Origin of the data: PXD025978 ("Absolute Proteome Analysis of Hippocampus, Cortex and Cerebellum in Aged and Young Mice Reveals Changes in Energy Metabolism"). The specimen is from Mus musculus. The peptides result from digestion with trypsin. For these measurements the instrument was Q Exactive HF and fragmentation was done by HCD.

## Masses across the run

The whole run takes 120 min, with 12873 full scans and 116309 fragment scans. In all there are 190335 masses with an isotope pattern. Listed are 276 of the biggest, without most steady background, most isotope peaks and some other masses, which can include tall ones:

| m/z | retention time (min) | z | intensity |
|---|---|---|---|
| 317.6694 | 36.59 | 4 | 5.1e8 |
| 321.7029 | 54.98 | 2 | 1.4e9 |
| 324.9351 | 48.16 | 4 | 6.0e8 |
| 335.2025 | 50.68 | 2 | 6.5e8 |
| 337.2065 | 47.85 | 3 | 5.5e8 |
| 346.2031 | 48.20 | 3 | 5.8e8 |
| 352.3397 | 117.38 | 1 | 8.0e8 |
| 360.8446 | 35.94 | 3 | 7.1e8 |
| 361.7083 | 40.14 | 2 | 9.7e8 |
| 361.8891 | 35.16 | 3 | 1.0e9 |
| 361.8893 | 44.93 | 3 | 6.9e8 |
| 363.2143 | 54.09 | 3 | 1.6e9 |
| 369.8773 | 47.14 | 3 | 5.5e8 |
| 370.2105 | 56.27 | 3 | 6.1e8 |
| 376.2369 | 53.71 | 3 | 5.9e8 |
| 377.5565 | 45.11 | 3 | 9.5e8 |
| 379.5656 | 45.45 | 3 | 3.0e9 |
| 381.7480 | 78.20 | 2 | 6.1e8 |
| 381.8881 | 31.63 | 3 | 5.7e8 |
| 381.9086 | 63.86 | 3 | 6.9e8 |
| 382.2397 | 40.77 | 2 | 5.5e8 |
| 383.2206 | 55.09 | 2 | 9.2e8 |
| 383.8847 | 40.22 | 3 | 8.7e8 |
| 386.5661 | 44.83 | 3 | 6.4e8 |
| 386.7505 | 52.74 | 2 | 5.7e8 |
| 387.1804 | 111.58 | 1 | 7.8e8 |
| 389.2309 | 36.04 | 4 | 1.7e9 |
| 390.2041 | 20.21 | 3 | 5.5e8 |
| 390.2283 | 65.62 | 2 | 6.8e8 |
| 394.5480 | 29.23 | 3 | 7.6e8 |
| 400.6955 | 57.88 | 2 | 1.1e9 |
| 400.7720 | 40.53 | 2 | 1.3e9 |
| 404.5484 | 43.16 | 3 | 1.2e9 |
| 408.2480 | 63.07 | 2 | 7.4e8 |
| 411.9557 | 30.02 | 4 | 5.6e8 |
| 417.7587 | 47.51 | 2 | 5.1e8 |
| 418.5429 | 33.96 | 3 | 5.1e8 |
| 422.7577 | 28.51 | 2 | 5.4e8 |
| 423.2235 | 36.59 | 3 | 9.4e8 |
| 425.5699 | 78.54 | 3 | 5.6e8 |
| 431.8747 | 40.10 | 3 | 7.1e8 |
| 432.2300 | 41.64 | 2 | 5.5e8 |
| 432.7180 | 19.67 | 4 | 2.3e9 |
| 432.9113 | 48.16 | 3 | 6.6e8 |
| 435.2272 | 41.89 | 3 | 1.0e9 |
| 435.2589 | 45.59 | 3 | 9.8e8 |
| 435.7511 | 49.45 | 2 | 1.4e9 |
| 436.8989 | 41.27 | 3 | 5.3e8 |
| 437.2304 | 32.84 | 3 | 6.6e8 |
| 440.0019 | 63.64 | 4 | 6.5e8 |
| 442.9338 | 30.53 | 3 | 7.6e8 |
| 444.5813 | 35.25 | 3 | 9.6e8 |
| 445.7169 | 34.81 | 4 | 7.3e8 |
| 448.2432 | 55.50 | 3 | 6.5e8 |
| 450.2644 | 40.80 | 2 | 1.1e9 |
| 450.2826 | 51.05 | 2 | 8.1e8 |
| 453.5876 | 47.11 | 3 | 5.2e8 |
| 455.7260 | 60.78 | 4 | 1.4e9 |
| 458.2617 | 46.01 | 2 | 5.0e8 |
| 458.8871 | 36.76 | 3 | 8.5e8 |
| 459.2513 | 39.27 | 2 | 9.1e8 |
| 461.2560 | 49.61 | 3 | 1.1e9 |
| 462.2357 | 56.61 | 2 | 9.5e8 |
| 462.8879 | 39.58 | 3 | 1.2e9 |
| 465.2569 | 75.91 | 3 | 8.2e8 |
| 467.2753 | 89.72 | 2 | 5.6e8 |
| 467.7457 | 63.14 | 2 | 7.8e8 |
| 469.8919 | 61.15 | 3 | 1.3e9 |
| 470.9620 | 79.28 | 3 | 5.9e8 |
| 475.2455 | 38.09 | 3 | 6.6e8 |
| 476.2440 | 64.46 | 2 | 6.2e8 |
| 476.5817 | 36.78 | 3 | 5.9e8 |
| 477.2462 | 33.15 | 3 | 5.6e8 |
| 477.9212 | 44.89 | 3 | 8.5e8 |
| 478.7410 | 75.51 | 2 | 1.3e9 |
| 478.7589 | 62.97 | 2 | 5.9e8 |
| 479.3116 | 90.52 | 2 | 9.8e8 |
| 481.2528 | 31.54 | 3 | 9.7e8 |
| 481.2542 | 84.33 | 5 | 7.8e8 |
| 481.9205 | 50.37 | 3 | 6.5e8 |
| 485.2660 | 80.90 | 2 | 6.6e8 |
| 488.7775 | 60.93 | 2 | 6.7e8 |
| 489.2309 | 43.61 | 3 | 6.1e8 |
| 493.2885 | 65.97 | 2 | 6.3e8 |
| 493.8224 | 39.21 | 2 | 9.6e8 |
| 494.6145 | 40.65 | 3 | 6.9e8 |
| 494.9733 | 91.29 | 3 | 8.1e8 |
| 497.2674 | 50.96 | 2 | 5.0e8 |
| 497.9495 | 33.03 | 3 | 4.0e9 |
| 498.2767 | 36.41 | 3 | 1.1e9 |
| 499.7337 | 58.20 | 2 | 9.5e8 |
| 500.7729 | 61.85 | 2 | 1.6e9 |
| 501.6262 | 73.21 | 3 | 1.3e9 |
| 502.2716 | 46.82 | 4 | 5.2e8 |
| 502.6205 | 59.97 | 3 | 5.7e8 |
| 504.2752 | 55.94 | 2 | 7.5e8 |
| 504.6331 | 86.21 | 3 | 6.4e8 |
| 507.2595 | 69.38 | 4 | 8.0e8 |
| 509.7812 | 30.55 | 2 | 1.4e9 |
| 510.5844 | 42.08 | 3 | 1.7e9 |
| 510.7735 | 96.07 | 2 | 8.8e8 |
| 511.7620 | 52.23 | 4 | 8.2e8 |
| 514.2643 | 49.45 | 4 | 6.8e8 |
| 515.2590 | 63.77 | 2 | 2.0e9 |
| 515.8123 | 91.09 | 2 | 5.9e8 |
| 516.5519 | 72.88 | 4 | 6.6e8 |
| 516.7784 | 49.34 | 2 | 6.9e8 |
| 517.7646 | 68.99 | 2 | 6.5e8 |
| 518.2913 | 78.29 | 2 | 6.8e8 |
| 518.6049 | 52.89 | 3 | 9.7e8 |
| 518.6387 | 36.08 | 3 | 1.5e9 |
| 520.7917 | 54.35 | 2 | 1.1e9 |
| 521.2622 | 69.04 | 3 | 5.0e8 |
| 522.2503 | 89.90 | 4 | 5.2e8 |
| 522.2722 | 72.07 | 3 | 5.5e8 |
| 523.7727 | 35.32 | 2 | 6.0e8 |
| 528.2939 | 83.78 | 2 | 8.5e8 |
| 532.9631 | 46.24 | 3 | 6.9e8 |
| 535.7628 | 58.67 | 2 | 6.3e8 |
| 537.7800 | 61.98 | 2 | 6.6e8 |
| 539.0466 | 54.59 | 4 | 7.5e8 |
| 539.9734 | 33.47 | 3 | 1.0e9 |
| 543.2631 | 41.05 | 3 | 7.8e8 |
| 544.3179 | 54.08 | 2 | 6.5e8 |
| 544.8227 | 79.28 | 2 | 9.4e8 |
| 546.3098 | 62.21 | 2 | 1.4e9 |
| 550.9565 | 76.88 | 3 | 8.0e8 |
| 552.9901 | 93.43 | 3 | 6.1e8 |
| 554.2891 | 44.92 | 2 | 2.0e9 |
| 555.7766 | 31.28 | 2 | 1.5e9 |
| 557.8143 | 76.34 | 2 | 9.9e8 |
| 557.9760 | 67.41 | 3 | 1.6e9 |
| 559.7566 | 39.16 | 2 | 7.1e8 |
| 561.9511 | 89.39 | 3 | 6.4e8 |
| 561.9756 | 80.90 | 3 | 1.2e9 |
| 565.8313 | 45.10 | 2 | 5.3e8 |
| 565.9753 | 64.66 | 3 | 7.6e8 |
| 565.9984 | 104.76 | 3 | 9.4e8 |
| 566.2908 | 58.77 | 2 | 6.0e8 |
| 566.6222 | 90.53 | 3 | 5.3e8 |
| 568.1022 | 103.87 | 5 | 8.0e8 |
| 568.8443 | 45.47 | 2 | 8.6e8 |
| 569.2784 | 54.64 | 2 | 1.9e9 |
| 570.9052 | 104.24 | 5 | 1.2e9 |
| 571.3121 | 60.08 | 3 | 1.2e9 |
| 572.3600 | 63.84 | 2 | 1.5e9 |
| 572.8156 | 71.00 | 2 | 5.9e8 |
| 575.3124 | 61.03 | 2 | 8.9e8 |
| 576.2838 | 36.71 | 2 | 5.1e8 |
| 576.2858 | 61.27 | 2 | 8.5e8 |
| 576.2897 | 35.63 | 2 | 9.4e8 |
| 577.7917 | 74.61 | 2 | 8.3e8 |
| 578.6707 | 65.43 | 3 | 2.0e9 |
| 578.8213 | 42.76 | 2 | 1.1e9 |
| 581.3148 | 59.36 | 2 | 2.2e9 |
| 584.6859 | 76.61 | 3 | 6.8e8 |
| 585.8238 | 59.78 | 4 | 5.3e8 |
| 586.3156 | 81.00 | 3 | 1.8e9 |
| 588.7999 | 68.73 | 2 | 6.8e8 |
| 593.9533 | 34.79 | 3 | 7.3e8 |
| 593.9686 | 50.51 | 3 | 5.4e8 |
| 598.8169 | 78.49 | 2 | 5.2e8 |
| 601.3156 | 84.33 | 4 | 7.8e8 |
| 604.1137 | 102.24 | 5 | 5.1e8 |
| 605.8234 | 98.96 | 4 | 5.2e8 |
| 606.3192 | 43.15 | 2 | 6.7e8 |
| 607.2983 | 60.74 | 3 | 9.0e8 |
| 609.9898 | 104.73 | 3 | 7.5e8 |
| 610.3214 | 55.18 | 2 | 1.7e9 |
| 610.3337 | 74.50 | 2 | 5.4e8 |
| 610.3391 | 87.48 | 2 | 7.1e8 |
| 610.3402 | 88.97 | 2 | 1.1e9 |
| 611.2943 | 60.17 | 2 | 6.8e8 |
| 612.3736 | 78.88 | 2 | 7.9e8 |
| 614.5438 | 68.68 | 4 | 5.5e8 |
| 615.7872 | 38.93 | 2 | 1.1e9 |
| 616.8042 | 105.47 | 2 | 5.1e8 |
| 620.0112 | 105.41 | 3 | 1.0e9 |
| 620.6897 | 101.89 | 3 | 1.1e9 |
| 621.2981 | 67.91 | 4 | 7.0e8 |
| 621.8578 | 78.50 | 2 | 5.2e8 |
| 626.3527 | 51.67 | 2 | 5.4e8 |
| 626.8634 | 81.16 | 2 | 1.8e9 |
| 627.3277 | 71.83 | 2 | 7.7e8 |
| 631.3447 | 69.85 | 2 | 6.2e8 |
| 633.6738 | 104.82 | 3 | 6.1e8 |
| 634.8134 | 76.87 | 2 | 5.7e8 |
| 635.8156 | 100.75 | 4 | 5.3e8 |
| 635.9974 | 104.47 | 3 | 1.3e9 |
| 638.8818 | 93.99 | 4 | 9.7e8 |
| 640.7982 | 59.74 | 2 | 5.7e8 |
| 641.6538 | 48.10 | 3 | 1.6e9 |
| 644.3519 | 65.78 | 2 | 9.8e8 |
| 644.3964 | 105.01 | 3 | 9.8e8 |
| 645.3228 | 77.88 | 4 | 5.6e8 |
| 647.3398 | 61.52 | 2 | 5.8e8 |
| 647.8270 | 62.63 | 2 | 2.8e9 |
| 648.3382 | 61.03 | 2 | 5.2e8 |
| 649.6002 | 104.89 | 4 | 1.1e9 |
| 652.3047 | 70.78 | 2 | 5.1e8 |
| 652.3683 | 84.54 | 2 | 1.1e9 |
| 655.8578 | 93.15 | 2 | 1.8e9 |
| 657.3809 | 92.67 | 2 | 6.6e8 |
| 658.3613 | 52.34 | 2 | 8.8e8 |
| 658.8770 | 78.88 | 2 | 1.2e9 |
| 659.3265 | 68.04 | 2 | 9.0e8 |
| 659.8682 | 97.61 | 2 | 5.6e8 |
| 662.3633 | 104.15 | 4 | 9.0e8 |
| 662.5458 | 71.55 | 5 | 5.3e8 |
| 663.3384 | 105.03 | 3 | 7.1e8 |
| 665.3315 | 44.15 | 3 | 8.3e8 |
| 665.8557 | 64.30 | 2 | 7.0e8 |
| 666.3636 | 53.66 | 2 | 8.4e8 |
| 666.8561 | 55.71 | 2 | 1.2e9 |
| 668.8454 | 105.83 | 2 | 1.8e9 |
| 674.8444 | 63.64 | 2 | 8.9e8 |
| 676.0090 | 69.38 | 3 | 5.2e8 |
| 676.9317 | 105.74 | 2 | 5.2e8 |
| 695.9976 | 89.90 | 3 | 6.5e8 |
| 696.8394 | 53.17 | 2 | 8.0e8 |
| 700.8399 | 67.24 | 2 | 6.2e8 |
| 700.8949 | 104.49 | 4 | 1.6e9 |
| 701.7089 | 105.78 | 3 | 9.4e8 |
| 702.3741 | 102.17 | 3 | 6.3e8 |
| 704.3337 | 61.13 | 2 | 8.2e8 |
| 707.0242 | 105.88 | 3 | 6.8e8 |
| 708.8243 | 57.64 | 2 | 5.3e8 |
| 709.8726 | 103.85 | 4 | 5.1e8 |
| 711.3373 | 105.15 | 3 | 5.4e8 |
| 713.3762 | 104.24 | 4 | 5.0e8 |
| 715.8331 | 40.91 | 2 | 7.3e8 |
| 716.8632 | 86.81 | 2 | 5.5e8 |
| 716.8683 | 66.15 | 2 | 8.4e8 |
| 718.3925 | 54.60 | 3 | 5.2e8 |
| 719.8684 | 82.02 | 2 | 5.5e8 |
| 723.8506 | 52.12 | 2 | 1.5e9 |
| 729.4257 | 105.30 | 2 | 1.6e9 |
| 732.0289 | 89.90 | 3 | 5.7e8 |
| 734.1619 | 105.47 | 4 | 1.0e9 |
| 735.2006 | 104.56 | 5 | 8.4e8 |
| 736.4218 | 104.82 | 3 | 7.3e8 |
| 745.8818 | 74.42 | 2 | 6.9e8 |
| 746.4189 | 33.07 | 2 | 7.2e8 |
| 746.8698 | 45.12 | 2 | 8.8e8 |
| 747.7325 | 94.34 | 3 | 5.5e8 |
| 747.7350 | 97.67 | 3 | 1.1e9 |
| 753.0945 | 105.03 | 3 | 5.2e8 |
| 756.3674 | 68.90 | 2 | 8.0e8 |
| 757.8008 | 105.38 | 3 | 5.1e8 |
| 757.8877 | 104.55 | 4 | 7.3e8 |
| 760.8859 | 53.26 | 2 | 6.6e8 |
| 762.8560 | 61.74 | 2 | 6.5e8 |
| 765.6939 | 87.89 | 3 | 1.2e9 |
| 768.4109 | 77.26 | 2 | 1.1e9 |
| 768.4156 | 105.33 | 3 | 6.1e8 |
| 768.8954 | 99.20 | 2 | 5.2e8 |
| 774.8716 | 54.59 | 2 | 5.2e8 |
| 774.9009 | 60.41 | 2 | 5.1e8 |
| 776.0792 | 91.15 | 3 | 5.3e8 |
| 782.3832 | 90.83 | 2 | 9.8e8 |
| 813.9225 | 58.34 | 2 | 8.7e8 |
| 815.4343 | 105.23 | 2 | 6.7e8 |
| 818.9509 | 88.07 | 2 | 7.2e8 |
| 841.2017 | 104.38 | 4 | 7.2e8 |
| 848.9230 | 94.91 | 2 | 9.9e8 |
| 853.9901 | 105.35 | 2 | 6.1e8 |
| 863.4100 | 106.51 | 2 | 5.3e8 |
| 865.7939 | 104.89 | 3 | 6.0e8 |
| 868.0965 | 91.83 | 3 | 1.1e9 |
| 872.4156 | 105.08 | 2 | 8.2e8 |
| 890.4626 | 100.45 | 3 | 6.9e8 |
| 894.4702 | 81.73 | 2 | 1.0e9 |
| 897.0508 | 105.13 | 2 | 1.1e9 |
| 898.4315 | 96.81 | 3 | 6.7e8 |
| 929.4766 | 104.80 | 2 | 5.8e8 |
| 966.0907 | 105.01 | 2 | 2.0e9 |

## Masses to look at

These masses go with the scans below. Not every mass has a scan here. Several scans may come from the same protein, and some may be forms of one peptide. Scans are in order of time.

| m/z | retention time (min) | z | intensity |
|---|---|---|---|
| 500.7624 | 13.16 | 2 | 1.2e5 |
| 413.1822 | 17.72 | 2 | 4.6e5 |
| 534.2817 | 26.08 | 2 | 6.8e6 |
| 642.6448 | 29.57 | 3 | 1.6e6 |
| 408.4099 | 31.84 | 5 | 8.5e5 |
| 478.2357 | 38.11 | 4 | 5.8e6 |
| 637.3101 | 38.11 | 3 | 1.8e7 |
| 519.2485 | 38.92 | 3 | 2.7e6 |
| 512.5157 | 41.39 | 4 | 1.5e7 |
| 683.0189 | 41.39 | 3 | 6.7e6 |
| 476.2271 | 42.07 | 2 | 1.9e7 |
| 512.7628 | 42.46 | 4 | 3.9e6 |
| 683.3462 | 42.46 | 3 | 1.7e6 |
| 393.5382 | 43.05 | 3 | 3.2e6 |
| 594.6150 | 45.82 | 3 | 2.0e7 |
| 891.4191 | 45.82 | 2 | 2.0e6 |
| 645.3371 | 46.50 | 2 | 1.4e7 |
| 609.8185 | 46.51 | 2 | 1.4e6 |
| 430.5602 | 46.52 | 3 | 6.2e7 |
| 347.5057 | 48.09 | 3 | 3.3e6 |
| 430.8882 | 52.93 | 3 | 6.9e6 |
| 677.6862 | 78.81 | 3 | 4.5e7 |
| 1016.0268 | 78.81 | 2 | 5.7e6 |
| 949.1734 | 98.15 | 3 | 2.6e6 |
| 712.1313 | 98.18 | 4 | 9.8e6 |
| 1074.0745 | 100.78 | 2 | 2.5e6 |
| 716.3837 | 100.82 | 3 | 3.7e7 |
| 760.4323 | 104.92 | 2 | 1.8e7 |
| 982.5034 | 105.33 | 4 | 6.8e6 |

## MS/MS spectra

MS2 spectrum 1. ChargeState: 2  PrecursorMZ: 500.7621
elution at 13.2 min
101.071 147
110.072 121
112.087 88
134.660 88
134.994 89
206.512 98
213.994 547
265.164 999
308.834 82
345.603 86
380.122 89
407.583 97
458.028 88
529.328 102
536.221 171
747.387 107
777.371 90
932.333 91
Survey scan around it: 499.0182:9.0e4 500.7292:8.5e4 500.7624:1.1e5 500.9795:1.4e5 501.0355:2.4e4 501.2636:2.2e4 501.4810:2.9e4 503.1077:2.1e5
Explained peaks:
ion	m/z
y4	529.328
y4^2	265.164
imm. R-17	112.087
Suggested sequence: LENDPRTR, probability 60%

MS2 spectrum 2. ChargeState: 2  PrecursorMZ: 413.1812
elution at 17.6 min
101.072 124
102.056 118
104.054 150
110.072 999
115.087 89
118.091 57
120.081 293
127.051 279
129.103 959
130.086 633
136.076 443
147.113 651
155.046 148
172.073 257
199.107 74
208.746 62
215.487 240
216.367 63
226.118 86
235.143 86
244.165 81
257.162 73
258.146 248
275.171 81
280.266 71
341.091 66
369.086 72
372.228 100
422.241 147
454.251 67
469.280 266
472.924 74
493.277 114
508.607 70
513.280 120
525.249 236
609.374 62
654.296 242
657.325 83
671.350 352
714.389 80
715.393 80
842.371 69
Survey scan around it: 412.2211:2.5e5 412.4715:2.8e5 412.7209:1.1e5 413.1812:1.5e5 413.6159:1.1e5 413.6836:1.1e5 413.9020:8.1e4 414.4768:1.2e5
Explained peaks:
ion	m/z
y1 +K	147.113
y2 +Q	275.171
y3 +F	422.241
y4 +C	525.249
y5 +E	654.296
b2 +GN	172.073
y1-18	129.103
y1-17	130.086
y2-18	257.162
y2-17	258.146
b2-17	155.046
imm. Q	101.072
imm. E	102.056
imm. F	120.081
Suggested sequence: GNECFQK, probability 99%

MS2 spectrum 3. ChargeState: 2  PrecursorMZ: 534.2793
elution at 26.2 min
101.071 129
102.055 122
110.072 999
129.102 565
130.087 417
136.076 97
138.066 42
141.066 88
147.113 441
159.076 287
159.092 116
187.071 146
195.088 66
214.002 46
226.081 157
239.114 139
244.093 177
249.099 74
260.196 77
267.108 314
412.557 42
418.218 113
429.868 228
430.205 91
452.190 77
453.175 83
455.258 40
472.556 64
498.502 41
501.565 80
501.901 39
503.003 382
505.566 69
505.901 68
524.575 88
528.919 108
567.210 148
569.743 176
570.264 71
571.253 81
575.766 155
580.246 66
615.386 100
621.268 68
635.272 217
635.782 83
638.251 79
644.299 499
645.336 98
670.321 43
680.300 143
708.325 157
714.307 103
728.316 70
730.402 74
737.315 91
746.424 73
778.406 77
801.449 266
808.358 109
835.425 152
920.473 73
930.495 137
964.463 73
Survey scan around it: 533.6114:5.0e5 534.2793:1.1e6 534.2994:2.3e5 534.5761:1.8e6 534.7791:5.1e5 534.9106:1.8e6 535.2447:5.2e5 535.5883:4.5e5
Explained peaks:
ion	m/z
y1 +K	147.113
y2 +L	260.196
y5 +NLQ	615.386
y6 +N[Deamidated]	730.402
y7 +A	801.449
y8 +E	930.495
b2 +HE	267.108
b4 +AN[Deamidated]	453.175
b5 +N	567.210
b6 +L	680.300
b7 +Q	808.358
y1-18	129.102
y1-17	130.087
b2-18	249.099
a2	239.114
imm. Q	101.071
imm. E	102.055
imm. H	110.072
Suggested sequence: HEAN[Deamidated]NLQLK, probability 85%; else HEANN[Deamidated]LQLK, probability 10%
The peaks do not settle the modification site.

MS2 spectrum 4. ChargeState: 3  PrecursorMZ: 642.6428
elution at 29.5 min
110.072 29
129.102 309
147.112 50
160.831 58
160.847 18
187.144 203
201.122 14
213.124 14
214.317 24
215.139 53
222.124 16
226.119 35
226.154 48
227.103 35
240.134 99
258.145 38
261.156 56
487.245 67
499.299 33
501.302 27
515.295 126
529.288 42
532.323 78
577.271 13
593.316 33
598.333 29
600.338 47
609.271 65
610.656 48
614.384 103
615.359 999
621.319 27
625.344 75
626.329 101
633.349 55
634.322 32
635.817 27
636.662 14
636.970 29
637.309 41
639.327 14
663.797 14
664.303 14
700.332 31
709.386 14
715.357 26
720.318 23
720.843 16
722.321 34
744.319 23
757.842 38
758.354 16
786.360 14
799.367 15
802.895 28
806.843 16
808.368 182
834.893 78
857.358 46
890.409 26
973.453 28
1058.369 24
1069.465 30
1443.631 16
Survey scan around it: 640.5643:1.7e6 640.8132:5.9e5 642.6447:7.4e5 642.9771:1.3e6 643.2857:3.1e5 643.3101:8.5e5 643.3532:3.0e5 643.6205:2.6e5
Explained peaks:
ion	m/z
y1 +K	147.112
y2 +N	261.156
y4 +PE	487.245
y5 +L	600.338
y6 +D	715.357
y8 +EE	973.453
y10^2 +PM[Oxidation]	609.271
y12 +PE	1443.631
y12^2	722.321
y13^2 +K	786.360
y14^2 +P	834.893
b2 +KE	258.145
b6	709.386
b11^2	663.797
b15^2	890.409
y1-18	129.102
y10-64^2	577.271
y14-64^2	802.895
b2-18	240.134
precursor-17^3	636.970
precursor-17^3 13C	637.309
b11^2 13C	664.303
Suggested sequence: KEPKPEPM[Oxidation]EEDLPENK, probability 99%

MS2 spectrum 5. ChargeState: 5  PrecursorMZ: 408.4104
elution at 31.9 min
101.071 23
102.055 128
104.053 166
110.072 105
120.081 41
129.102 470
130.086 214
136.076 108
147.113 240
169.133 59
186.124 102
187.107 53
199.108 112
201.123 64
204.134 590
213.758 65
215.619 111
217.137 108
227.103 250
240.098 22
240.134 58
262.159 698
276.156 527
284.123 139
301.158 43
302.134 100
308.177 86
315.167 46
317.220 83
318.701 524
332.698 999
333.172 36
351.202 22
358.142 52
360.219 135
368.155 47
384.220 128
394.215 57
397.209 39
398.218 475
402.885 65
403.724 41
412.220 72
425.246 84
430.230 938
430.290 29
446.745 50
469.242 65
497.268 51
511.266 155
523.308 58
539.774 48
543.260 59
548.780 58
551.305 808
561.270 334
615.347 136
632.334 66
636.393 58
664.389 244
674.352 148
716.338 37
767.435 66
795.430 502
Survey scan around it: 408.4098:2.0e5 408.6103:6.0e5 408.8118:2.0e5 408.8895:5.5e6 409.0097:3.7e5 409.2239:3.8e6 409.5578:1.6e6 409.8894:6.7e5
Explained peaks:
ion	m/z
y1 +K	147.113
y5	615.347
y5^2	308.177
b7^2	403.724
b8^2 +M	469.242
y1-18	129.102
y1-17	130.086
b2-18	240.134
imm. E	102.055
imm. M	104.053
Suggested sequence: KEPKPEPMEEDLPENKK, probability 90%

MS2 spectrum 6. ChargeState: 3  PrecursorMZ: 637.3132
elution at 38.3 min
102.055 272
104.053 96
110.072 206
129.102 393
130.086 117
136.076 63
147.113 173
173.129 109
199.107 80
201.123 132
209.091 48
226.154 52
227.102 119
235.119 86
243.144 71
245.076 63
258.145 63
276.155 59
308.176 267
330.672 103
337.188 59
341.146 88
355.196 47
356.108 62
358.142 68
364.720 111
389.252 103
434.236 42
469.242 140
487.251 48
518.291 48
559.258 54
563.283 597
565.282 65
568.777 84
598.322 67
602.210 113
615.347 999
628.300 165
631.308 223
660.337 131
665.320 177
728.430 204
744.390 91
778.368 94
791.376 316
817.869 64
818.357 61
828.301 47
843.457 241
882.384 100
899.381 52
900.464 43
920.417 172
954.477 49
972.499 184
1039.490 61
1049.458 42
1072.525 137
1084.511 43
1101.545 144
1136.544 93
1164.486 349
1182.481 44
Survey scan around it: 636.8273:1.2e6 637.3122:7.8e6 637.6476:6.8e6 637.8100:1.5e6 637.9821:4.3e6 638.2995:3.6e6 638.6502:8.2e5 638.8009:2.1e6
Against scan 5, the neutral mass is about 128.10 Da lighter. The peaks in common include scan 5's y1, y5 and y5^2.
Explained peaks:
ion	m/z
y1 +K	147.113
y3 +NK	389.252
y4 +E	518.291
y5 +P	615.347
y5^2	308.176
y6 +L	728.430
y6^2	364.720
y7 +D	843.457
y8 +E	972.499
y9 +E	1101.545
y11^2 +PM	665.320
y13^2 +PE	778.368
b2 +EP	227.102
b3 +K	355.196
b14^2	818.357
y1-18	129.102
y1-17	130.086
y5-17	598.322
y9-17	1084.511
b2-18	209.091
b3-18	337.188
b4-18	434.236
b5-18	563.283
b6-18	660.337
b6-18^2	330.672
b7-18	791.376
b8-18	920.417
b9-18	1049.458
b10-18	1164.486
a1	102.055
a2	199.107
precursor-18^3	631.308
int PK	226.154
int NK	243.144
int ED	245.076
int PEN	341.146
int EPM	358.142
int PENK	469.242
int PMEED	602.210
imm. M	104.053
Suggested sequence: EPKPEPMEEDLPENKK, probability 99%

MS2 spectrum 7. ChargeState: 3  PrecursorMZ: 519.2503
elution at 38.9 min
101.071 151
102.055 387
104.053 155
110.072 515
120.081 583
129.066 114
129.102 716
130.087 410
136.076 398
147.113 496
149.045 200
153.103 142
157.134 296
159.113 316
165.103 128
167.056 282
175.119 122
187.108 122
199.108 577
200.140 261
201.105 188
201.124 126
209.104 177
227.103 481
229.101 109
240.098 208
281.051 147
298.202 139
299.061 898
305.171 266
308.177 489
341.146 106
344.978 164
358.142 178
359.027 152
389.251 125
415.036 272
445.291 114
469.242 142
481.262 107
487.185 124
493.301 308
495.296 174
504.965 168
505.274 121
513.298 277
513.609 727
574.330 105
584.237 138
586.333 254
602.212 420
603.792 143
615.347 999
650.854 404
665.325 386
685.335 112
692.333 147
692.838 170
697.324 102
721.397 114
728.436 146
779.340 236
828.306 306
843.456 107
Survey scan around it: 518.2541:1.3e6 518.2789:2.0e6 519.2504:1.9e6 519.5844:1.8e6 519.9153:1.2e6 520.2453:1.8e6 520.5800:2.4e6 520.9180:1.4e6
Compared with scan 6, the neutral mass is about 354.19 Da lighter. Shared peaks include that scan's y1, y3, y5, y5^2, y6, y7 and y11^2.
Explained peaks:
ion	m/z
y1 +K	147.113
y3 +NK	389.251
y5 +PE	615.347
y5^2	308.177
y6 +L	728.436
y7 +D	843.456
y11^2	665.325
b2 +PE	227.103
b5 +PME	584.237
b7 +ED	828.306
y1-18	129.102
y1-17	130.087
a2	199.108
int PEN	341.146
int EPM	358.142
int PENK	469.242
int EPME	487.185
int PMEED	602.212
imm. E	102.055
imm. M	104.053
Suggested sequence: PEPMEEDLPENKK, probability 99%

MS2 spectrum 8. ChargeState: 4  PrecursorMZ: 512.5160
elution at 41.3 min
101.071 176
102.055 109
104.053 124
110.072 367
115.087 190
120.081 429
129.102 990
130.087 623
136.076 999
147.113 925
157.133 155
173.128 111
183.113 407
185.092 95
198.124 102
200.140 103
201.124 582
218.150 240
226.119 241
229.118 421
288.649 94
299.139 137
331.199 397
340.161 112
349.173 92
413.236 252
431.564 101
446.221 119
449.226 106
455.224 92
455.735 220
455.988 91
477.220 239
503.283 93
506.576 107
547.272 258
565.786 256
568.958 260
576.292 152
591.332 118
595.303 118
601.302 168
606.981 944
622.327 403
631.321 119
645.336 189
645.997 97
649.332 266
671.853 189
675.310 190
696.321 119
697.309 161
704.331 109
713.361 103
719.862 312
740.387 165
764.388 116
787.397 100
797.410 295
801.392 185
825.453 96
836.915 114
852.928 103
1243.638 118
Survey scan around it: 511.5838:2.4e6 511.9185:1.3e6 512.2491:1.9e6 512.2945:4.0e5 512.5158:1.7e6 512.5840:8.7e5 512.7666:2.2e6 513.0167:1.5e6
Explained peaks:
ion	m/z
y1 +K	147.113
y2 +A	218.150
y10^2	565.786
y11 +L	1243.638
y11^2	622.327
y12^2 +V	671.853
y13^2 +H	740.387
y14^2 +N	797.410
y16^3 +PQ	606.981
b2 +LD	229.118
y1-18	129.102
y1-17	130.087
y2-18	200.140
y15-17^2	852.928
a2	201.124
int PQ-28	198.124
int PQ	226.119
int PQN	340.161
int PQNH	477.220
int PQNHV	576.292
imm. Q	101.071
imm. H	110.072
imm. Y	136.076
Suggested sequence: LDPQNHVLYSNRSAAYAK, probability 90%

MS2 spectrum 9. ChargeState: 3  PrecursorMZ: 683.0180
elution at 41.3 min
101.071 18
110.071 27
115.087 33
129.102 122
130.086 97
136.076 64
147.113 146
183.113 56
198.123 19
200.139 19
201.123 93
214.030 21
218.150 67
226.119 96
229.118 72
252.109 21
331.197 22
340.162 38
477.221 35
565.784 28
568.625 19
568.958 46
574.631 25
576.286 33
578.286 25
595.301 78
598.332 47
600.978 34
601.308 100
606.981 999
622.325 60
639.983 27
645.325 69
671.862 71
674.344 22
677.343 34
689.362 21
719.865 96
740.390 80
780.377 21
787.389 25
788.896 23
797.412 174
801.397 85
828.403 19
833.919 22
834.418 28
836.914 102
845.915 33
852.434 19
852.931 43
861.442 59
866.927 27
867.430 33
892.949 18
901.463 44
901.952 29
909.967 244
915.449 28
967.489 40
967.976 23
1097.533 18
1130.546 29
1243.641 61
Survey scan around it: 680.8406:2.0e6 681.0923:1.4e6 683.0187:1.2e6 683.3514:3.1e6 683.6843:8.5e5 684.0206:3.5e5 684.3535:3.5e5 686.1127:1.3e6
Same neutral mass as scan 8, in a different charge state and at about the same time. Recurring here: scan 8's y2, y10^2, y11, y11^2, y12^2, y13^2, y14^2 and y16^3.
Explained peaks:
ion	m/z
y1 +K	147.113
y2 +A	218.150
y9	967.489
y10^2 +Y	565.784
y11 +L	1243.641
y11^2	622.325
y12^2 +V	671.862
y13^2 +H	740.390
y14^2 +N	797.412
y15^2 +Q	861.442
y15^3	574.631
y16^2 +P	909.967
y16^3	606.981
y17^3 +D	645.325
b2 +LD	229.118
b15^2	833.919
b16^2 +Y	915.449
y1-18	129.102
y1-17	130.086
y2-18	200.139
y14-17^2	788.896
y15-18^2	852.434
y15-17^2	852.931
y16-17^2	901.463
a2	201.123
precursor-17^3	677.343
int PQN	340.162
int PQNH	477.221
int PQNHV	576.286
imm. Q	101.071
imm. H	110.071
imm. Y	136.076
b15^2 13C	834.418
Suggested sequence: LDPQNHVLYSNRSAAYAK, probability 99%

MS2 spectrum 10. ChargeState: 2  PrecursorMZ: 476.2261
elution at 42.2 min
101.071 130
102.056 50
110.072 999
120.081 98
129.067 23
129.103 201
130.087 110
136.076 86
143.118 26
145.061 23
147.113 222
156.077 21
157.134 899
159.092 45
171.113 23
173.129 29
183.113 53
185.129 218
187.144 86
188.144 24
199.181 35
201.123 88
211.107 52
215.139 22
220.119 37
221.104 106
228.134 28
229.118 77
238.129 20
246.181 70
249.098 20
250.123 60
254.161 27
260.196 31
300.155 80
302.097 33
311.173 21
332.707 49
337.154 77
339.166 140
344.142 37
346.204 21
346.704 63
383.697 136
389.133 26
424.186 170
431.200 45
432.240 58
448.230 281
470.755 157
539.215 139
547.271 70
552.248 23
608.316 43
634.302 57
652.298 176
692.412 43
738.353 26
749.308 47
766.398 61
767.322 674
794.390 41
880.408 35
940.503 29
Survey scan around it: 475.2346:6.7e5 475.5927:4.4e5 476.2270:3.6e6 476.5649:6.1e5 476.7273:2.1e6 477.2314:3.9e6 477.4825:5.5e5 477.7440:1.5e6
Explained peaks:
ion	m/z
y1 +K	147.113
y2 +C	250.123
y3 +S	337.154
y4 +S	424.186
y5 +D	539.215
y6 +L	652.298
y7 +D	767.322
y8 +L	880.408
b2 +AL	185.129
b3 +D	300.155
y1-18	129.103
y1-17	130.087
y7-18	749.308
a2	157.134
int LD-28	201.123
int LD	229.118
Suggested sequence: ALDLDSSCK, probability 99%

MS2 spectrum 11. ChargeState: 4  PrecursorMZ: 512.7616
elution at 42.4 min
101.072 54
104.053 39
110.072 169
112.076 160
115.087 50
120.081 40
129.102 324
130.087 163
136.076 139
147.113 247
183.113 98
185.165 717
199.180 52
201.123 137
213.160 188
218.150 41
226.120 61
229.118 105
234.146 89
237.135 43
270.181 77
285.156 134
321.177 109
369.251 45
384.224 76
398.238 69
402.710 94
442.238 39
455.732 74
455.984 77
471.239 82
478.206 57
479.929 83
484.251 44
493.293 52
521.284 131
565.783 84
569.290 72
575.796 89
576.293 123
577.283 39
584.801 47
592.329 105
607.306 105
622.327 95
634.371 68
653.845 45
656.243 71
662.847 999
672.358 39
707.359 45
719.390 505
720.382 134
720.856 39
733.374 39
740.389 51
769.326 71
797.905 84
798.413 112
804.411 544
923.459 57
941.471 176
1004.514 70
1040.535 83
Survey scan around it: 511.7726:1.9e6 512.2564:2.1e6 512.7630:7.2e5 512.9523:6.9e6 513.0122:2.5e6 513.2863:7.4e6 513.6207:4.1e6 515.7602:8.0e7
Against scan 8, this peptide measures about 0.98 Da heavier. The peaks in common include that scan's b2, y1, y2, y10^2, y11^2 and y13^2. Shifted by that mass, divided by the ion's charge: that scan's y14^2 to 797.905, y16^3 to 607.306.
Explained peaks:
ion	m/z
y1 +K	147.113
y2 +A	218.150
y9^2	484.251
y10^2 +Y	565.783
y11^2 +L	622.327
y13^2 +HV	740.389
y14^2 +N[Deamidated]	797.905
y16^3 +PQ	607.306
y16^4	455.732
b2 +LD	229.118
y1-18	129.102
y1-17	130.087
y12-18^2	662.847
a2	201.123
int PQN[Deamidated]H	478.206
imm. Q	101.072
imm. H	110.072
imm. Y	136.076
y16^4 13C	455.984
y14^2 13C	798.413
Suggested sequence: LDPQN[Deamidated]HVLYSNRSAAYAK, probability 85%

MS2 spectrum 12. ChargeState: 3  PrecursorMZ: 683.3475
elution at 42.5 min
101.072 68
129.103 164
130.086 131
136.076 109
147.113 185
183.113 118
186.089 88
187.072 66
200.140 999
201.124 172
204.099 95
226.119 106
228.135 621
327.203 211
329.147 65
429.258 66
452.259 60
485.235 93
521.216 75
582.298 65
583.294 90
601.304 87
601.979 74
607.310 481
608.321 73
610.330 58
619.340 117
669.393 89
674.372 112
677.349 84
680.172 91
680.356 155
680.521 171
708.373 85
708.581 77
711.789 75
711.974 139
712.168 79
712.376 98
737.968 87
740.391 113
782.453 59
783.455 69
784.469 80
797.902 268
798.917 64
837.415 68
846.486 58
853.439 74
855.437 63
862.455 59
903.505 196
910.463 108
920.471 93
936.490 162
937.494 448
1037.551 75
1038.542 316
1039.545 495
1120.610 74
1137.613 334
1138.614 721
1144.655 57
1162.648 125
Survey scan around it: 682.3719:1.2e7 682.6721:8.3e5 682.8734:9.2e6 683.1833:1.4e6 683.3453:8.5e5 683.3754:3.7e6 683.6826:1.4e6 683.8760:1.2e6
Same neutral mass as scan 11, in a different charge state and at about the same time. Shared peaks include scan 11's y1, y13^2, y14^2 and y16^3.
Explained peaks:
ion	m/z
y1 +K	147.113
y4 +AYA	452.259
y6 +SA	610.330
y13^2	740.391
y14^2 +N[Deamidated]	797.902
y16^2 +PQ	910.463
y16^3	607.310
y1-18	129.103
y1-17	130.086
y2-18	200.140
y8-18	862.455
a2	201.124
precursor-18^3	677.349
imm. Q	101.072
imm. Y	136.076
Suggested sequence: LDPQN[Deamidated]HVLYSNRSAAYAK, probability 80%

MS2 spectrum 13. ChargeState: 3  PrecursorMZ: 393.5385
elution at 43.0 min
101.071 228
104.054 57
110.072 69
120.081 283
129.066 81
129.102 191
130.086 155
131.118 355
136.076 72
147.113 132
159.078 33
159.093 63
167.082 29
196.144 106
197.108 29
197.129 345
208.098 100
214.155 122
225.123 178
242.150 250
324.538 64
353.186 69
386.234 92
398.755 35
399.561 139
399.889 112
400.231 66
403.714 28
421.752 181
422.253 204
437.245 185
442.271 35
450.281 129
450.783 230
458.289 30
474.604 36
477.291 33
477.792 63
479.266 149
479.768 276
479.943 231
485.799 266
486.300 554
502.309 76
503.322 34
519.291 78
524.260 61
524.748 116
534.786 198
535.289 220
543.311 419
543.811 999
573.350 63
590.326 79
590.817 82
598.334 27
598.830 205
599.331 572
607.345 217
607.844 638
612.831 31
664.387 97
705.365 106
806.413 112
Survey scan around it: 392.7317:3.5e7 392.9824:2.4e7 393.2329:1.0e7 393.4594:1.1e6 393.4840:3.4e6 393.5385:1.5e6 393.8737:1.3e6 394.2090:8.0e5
Explained peaks:
ion	m/z
y1 +K	147.113
y4 +TRD	519.291
y5 +W	705.365
y5^2	353.186
y6 +T	806.413
y6^2	403.714
b2 +IQ	242.150
y1-18	129.102
y1-17	130.086
y3-18	400.231
y8-18^2	524.260
y8-17^2	524.748
b2-17	225.123
a2	214.155
imm. Q	101.071
imm. M	104.054
imm. W	159.093
Suggested sequence: IQMTWTRDK, probability 99%

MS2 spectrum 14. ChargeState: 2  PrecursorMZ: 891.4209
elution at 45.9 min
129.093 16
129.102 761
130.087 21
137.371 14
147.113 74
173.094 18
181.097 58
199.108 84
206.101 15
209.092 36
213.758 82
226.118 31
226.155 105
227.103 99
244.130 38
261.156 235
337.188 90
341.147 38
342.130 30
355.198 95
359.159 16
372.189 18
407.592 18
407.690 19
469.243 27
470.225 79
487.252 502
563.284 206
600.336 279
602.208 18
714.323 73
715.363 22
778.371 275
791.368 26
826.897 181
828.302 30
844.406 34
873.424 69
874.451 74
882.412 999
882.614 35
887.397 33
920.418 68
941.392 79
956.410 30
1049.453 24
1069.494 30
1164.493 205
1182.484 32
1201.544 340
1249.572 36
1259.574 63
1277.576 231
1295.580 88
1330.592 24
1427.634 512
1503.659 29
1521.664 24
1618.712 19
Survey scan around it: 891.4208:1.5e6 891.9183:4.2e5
Relative to scan 6, the neutral mass is about 128.09 Da lighter. Shared peaks include scan 6's b2, b3 and y1. Moved by the same mass: scan 6's y3 to 261.156 (y2 here), y5 to 487.252 (y4 here), y6 to 600.336 (y5 here), y7 to 715.363 (y6 here), y8 to 844.406 (y7 here).
Explained peaks:
ion	m/z
y1 +K	147.113
y2 +N	261.156
y4 +PE	487.252
y5 +L	600.336
y6 +D	715.363
y7 +E	844.406
y10 +PME	1201.544
y11 +E	1330.592
y12 +P	1427.634
y12^2	714.323
y13^2 +K	778.371
y14^2 +P	826.897
b2 +EP	227.103
b3 +K	355.198
b11	1295.580
y1-18	129.102
y1-17	130.087
y2-17	244.130
y3-18	372.189
y4-18	469.243
y4-17	470.225
b2-18	209.092
b3-18	337.188
b5-18	563.284
b8-18	920.418
b10-18	1164.493
b11-18	1277.576
b13-18	1503.659
a2	199.108
precursor-18^2	882.412
int PK	226.155
int PEN	341.147
Suggested sequence: EPKPEPMEEDLPENK, probability 99%

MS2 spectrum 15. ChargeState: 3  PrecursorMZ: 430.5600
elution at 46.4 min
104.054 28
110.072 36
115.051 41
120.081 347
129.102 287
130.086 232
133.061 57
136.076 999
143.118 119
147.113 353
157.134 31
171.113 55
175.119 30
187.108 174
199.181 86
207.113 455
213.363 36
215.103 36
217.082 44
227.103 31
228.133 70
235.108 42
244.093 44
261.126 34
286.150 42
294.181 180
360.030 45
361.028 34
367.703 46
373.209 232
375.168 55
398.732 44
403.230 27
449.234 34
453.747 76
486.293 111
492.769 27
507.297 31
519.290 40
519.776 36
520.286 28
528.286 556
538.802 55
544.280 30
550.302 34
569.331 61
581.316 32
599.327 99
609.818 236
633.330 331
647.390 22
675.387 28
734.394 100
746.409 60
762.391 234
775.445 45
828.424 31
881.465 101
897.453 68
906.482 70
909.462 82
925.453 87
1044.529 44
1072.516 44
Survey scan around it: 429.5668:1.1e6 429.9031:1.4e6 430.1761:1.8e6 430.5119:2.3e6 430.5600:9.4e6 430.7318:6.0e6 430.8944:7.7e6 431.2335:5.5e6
Explained peaks:
ion	m/z
y1 +K	147.113
y2 +F	294.181
y4 +SY	544.280
y7 +IGN	828.424
y8^2 +R	492.769
y9^2 +A	528.286
y10^2 +Y	609.818
b2 +AY	235.108
y1-18	129.102
y1-17	130.086
y9-17^2	519.776
a2	207.113
int IG-28	143.118
int IG	171.113
imm. F	120.081
imm. Y	136.076
Suggested sequence: AYARIGNSYFK, probability 99%
Likely interfering peptide: GGIM[Oxidation]LPEK (2+), giving b2 115.051, b3 228.133, y3 373.209, b4 375.168, y4 486.293, y5 633.330, y6 746.409

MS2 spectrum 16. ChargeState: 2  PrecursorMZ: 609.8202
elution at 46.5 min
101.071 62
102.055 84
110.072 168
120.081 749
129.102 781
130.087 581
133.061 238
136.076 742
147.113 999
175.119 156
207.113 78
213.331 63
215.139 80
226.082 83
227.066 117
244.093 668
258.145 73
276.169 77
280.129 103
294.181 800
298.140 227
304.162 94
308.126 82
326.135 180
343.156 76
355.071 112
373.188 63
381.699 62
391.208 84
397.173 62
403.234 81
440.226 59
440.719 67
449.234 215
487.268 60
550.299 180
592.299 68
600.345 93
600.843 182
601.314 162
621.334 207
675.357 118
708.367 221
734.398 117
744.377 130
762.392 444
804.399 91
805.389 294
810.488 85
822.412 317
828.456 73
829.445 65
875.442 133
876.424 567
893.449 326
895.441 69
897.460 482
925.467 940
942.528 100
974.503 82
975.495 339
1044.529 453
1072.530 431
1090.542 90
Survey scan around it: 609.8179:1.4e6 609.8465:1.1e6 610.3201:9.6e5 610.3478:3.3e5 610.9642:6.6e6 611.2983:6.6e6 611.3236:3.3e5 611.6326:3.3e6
Explained peaks:
ion	m/z
y1 +K	147.113
y2 +F	294.181
b3 +YAR	391.208
b6 +IGN	675.357
b7 +S	762.392
b7^2	381.699
b9 +YF	1072.530
y1-18	129.102
y1-17	130.087
y2-18	276.169
b4-17	487.268
b7-18	744.377
b7-17^2	373.188
a2	207.113
a7	734.398
a9	1044.529
imm. F	120.081
imm. Y	136.076
Suggested sequence: YARIGNSYFK, probability 99%

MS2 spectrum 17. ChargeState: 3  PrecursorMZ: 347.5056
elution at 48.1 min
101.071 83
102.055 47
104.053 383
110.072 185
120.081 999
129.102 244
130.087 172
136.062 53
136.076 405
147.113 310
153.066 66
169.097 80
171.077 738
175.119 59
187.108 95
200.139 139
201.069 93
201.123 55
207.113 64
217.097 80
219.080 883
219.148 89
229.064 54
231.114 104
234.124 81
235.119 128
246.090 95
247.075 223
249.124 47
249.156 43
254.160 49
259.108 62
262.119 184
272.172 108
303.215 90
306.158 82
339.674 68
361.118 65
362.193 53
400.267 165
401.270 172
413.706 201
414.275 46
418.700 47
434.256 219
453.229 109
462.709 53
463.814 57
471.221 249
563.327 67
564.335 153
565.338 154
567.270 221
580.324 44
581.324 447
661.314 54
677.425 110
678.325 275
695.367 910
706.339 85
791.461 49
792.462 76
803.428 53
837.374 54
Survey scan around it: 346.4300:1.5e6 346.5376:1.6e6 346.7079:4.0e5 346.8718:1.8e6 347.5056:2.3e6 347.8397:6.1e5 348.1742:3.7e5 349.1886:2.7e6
Explained peaks:
ion	m/z
y1 +K	147.113
y2 +R	303.215
y3 +M	434.256
y4 +F	581.324
y5 +N	695.367
y6^2 +M	413.706
y7^2 +D	471.221
y1-18	129.102
y1-17	130.087
y5-17^2	339.674
y7-17^2	462.709
a2	187.108
int DMN	361.118
imm. M	104.053
imm. F	120.081
Suggested sequence: VDMNFMRK, probability 99%

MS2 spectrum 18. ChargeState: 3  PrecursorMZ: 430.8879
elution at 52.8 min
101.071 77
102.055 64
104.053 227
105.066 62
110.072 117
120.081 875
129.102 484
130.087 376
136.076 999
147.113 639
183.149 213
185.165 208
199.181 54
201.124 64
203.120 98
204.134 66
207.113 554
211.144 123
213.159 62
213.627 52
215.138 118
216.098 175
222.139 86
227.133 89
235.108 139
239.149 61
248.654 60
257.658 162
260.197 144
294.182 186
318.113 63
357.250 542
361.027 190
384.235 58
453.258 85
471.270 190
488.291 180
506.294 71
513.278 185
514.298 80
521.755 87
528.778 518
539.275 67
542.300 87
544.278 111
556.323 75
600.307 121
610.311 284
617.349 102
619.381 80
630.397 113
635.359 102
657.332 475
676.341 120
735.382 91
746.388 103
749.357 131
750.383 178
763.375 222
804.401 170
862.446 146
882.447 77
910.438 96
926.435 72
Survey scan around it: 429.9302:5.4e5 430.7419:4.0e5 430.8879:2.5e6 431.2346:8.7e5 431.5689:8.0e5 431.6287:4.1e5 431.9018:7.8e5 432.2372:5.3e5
Against scan 15, the neutral mass is about 0.98 Da heavier. The peaks in common include scan 15's b2, y1, y2 and y4. Shifted by that mass, divided by the ion's charge: that scan's y9^2 to 528.778, y10^2 to 610.311.
Explained peaks:
ion	m/z
y1 +K	147.113
y2 +F	294.182
y4 +SY	544.278
y9^2	528.778
y10^2 +Y	610.311
b2 +AY	235.108
y1-18	129.102
y1-17	130.087
a2	207.113
imm. F	120.081
imm. Y	136.076
Suggested sequence: AYARIGN[Deamidated]SYFK, probability 95%

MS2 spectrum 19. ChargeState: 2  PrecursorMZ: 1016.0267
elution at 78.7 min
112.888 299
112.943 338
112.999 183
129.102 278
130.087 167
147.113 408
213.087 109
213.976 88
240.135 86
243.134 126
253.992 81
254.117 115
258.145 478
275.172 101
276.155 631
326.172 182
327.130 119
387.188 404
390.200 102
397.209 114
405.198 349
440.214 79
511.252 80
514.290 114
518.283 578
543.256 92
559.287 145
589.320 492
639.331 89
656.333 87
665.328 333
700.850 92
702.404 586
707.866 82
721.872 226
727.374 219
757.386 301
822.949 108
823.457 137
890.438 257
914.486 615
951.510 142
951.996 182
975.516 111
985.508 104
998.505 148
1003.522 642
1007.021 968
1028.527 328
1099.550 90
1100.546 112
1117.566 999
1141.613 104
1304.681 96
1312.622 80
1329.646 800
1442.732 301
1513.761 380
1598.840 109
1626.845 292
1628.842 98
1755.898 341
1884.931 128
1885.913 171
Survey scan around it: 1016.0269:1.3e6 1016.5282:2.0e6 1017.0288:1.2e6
Explained peaks:
ion	m/z
y1 +K	147.113
y2 +E	276.155
y3 +E	405.198
y4 +L	518.283
y5 +A	589.320
y6 +L	702.404
y8 +PD	914.486
y9 +N	1028.527
y10 +I	1141.613
y11 +Y	1304.681
y14^2 +RLA	822.949
y16^2 +QE	951.510
b4	543.256
b5 +L	656.333
b6 +A	727.374
b7 +Y	890.438
b8 +I	1003.522
b9 +N	1117.566
b9^2	559.287
b11 +PD	1329.646
b11^2	665.328
b12 +L	1442.732
b12^2	721.872
b13 +A	1513.761
b13^2	757.386
b14 +L	1626.845
b15 +E	1755.898
b16 +E	1884.931
y1-18	129.102
y1-17	130.087
y2-18	258.145
y3-18	387.188
b8-18	985.508
b9-18	1099.550
b9-17	1100.546
b11-17	1312.622
precursor-18^2	1007.021
int PD	213.087
int LE	243.134
int PDL	326.172
int NPD	327.130
int PDLA	397.209
int INPD	440.214
y14^2 13C	823.457
Suggested sequence: EQERLAYINPDLALEEK, probability 99%

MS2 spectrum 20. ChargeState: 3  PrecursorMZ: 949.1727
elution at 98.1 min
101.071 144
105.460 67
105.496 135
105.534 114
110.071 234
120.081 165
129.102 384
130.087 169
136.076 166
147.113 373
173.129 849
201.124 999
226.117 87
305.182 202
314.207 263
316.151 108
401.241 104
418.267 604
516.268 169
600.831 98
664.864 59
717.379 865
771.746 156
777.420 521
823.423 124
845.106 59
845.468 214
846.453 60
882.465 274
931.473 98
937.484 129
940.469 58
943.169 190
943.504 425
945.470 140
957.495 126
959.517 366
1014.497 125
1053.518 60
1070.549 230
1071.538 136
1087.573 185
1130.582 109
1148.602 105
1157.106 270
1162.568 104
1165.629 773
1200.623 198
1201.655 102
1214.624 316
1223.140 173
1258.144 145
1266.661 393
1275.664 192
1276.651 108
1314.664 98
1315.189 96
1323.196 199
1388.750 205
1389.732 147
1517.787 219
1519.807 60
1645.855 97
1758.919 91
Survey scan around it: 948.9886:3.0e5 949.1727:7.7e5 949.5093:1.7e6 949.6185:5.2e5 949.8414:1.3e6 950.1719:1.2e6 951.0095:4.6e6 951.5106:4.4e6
Explained peaks:
ion	m/z
y1 +K	147.113
y3 +GT	305.182
y4 +L	418.267
y7 +PSD	717.379
y8 +K	845.468
y9 +N	959.517
y10 +Q	1087.573
y11^2 +L	600.831
y12^2 +Q	664.864
y20^2	1165.629
y21^2 +D	1223.140
y22^2 +S	1266.661
y23^2 +L	1323.196
y23^3	882.465
b2 +SL	201.124
b3 +L	314.207
b4 +S	401.241
b5 +D	516.268
b10	1162.568
b11 +L	1275.664
b12 +I	1388.750
b13 +E	1517.787
b14 +Q	1645.855
b14^2	823.423
b15 +L	1758.919
b20^2	1157.106
b21^2 +D	1214.624
y1-18	129.102
y1-17	130.087
y10-17	1070.549
y14-17^2	777.420
y22-17^2	1258.144
y23-17^2	1314.664
b20-17^2	1148.602
a2	173.129
precursor-18^3	943.169
precursor-17^3	943.504
int LSD	316.151
imm. Q	101.071
imm. Y	136.076
Suggested sequence: SLLSDPTYRELIEQLQNKPSDLGTK, probability 99%

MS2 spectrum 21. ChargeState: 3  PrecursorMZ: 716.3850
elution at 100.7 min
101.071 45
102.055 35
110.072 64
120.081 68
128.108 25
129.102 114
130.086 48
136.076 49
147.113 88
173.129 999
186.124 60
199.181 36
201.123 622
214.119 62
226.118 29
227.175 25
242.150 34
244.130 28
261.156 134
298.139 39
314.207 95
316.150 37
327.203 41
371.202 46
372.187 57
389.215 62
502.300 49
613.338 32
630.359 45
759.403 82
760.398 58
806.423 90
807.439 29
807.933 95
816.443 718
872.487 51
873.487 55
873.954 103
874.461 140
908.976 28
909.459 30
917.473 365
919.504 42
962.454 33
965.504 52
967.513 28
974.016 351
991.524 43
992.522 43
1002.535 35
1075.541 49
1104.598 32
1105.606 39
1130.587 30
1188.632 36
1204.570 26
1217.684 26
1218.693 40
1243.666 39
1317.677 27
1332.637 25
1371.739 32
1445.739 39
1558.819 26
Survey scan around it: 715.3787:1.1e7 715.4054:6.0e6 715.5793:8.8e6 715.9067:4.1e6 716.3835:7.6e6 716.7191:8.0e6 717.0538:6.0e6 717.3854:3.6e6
Relative to scan 20, this peptide measures about 698.36 Da lighter. The peaks in common include scan 20's b2, b3 and y1. Shifted by that mass, divided by the ion's charge: scan 20's y9 to 261.156 (y2 here), y10 to 389.215 (y3 here), y20^2 to 816.443 (y13^2 here), y21^2 to 873.954 (y14^2 here), y22^2 to 917.473 (y15^2 here).
Explained peaks:
ion	m/z
y1 +K	147.113
y2 +N	261.156
y3 +Q	389.215
y4 +L	502.300
y5 +Q	630.359
y6 +E	759.403
y7 +I	872.487
y13^2	816.443
y14^2 +D	873.954
y15^2 +S	917.473
y16^2 +L	974.016
b2 +SL	201.123
b3 +L	314.207
y1-18	129.102
y1-17	130.086
y2-17	244.130
y3-17	372.187
y5-17	613.338
y6-18^2	371.202
y13-18^2	807.439
y13-17^2	807.933
y16-17^2	965.504
a2	173.129
int LL-28	199.181
int LL	227.175
int QL	242.150
int LSD-18	298.139
int LSD	316.150
int PTYREL	760.398
imm. Q	101.071
imm. E	102.055
imm. Y	136.076
y7 13C	873.487
y14^2 13C	874.461
Suggested sequence: SLLSDPTYRELIEQLQNK, probability 99%

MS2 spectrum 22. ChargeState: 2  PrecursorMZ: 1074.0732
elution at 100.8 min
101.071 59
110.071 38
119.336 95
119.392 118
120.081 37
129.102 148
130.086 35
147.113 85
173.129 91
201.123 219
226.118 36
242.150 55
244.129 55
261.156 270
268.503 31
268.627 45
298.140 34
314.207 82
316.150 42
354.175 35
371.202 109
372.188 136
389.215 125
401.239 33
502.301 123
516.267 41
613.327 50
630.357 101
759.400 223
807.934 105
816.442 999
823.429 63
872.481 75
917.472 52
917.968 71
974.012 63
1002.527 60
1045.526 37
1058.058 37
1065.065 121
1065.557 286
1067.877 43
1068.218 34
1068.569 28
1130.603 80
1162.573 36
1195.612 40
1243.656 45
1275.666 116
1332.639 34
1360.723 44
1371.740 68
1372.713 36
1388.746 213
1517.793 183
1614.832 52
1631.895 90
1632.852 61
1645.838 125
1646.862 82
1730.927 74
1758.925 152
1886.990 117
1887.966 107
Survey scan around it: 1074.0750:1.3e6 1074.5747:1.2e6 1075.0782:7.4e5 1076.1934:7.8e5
The same neutral mass as scan 21, in a different charge state and at about the same time. Shared peaks include scan 21's y3, y4, y5, y6, y7, y13^2, y15^2 and y16^2.
Explained peaks:
ion	m/z
y1 +K	147.113
y2 +N	261.156
y3 +Q	389.215
y4 +L	502.301
y5 +Q	630.357
y6 +E	759.400
y7 +I	872.481
y13^2	816.442
y15^2 +SD	917.472
y16^2 +L	974.012
b2 +SL	201.123
b3 +L	314.207
b4 +S	401.239
b5 +D	516.267
b10	1162.573
b11 +L	1275.666
b12 +I	1388.746
b13 +E	1517.793
b14 +Q	1645.838
b14^2	823.429
b15 +L	1758.925
b16 +Q	1886.990
y1-18	129.102
y1-17	130.086
y2-17	244.129
y3-18	371.202
y3-17	372.188
y13-17^2	807.934
a2	173.129
a15	1730.927
precursor-18^2	1065.065
precursor-17^2	1065.557
int QL	242.150
int LSD-18	298.140
int LSD	316.150
imm. Q	101.071
y15^2 13C	917.968
Suggested sequence: SLLSDPTYRELIEQLQNK, probability 99%

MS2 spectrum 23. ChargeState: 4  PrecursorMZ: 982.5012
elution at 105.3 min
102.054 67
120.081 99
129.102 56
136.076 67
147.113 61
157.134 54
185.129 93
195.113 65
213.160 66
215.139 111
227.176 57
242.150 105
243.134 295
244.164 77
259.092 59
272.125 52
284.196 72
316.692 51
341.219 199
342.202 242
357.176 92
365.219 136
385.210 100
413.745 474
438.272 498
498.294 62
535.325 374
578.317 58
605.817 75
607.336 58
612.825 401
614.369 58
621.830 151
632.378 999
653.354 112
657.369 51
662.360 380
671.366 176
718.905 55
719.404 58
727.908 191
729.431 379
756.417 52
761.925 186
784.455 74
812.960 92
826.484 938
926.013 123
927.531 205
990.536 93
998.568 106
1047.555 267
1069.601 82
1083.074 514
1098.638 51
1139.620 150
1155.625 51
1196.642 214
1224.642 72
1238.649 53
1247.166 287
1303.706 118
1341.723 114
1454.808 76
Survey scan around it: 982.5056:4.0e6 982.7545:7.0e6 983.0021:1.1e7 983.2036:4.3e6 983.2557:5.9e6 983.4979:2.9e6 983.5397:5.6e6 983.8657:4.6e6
Explained peaks:
ion	m/z
y1 +K	147.113
y2 +P	244.164
y3 +P	341.219
y4 +P	438.272
y5 +P	535.325
y6 +P	632.378
y6^2	316.692
y7 +P	729.431
y7^2	365.219
y8 +P	826.484
y8^2	413.745
y9 +T	927.531
y10 +A	998.568
y11 +A	1069.601
b2 +LQ	242.150
b3 +D	357.176
b10	1155.625
b10^2	578.317
b11^2 +S	621.830
b12 +V	1341.723
b12^2	671.366
b13 +L	1454.808
b13^2	727.908
b14^2 +L	784.455
b15^2 +G	812.960
y1-18	129.102
b11-18	1224.642
b11-18^2	612.825
b12-18^2	662.360
b13-18^2	718.905
int PP	195.113
int VL	213.160
int TL	215.139
int LL	227.176
int EE	259.092
int GVD	272.125
int LLG	284.196
int LGVD	385.210
imm. E	102.054
b13-18^2 13C	719.404
Suggested sequence: LQDPRVMTTLSVLLGVDLGSMDEEEEAATPPPPPPPK, probability 99%

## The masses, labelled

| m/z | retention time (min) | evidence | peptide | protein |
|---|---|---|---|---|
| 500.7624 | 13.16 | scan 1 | LENDPRTR (uncertain) | Stip1, if the peptide is right |
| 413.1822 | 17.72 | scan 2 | GNECFQK | Stip1 |
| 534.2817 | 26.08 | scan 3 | HEAN[Deamidated]NLQLK (site uncertain) | Stip1 |
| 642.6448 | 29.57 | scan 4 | KEPKPEPM[Oxidation]EEDLPENK | Stip1 |
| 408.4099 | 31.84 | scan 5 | KEPKPEPMEEDLPENKK | Stip1 |
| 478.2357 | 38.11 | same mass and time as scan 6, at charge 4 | EPKPEPMEEDLPENKK | Stip1 |
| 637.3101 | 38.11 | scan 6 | EPKPEPMEEDLPENKK | Stip1 |
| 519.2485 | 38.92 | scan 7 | PEPMEEDLPENKK | Stip1 |
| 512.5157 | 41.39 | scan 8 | LDPQNHVLYSNRSAAYAK | Stip1 |
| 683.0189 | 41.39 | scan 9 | LDPQNHVLYSNRSAAYAK | Stip1 |
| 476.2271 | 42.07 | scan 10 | ALDLDSSCK | Stip1 |
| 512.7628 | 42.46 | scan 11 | LDPQN[Deamidated]HVLYSNRSAAYAK | Stip1 |
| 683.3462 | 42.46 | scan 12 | LDPQN[Deamidated]HVLYSNRSAAYAK (uncertain) | Stip1, if the peptide is right |
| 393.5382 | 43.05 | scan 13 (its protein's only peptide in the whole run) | IQMTWTRDK | Slc12a4 (rests on one peptide) |
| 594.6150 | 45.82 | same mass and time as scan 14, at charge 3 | EPKPEPMEEDLPENK | Stip1 |
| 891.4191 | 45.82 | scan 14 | EPKPEPMEEDLPENK | Stip1 |
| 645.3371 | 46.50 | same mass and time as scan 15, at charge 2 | AYARIGNSYFK | Stip1 |
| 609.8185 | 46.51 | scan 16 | YARIGNSYFK | Stip1 |
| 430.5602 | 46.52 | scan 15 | AYARIGNSYFK | Stip1 |
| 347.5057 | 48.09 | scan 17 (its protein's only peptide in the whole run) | VDMNFMRK | Slc4a7 (rests on one peptide) |
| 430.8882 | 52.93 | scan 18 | AYARIGN[Deamidated]SYFK | Stip1 |
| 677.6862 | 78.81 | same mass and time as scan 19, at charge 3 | EQERLAYINPDLALEEK | Stip1 |
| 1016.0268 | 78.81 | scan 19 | EQERLAYINPDLALEEK | Stip1 |
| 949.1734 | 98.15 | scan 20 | SLLSDPTYRELIEQLQNKPSDLGTK | Stip1 |
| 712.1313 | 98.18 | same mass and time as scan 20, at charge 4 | SLLSDPTYRELIEQLQNKPSDLGTK | Stip1 |
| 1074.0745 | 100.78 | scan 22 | SLLSDPTYRELIEQLQNK | Stip1 |
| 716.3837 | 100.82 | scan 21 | SLLSDPTYRELIEQLQNK | Stip1 |
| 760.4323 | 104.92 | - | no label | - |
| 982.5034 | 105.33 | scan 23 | LQDPRVMTTLSVLLGVDLGSMDEEEEAATPPPPPPPK | Stip1 |

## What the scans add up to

- Scans 2, 3, 4, 5, 6, 7, 8, 9, 10, 11, 14, 15, 16, 18, 19, 20, 21, 22 and 23: 15 peptides of Stress-induced-phosphoprotein 1 (Stip1, Q60864). These scans cover residues 33-50, 101-109, 145-223, 302-312, 348-364, 367-373 and 454-462 of its 543 residues. Scans 1 and 12 may belong here too.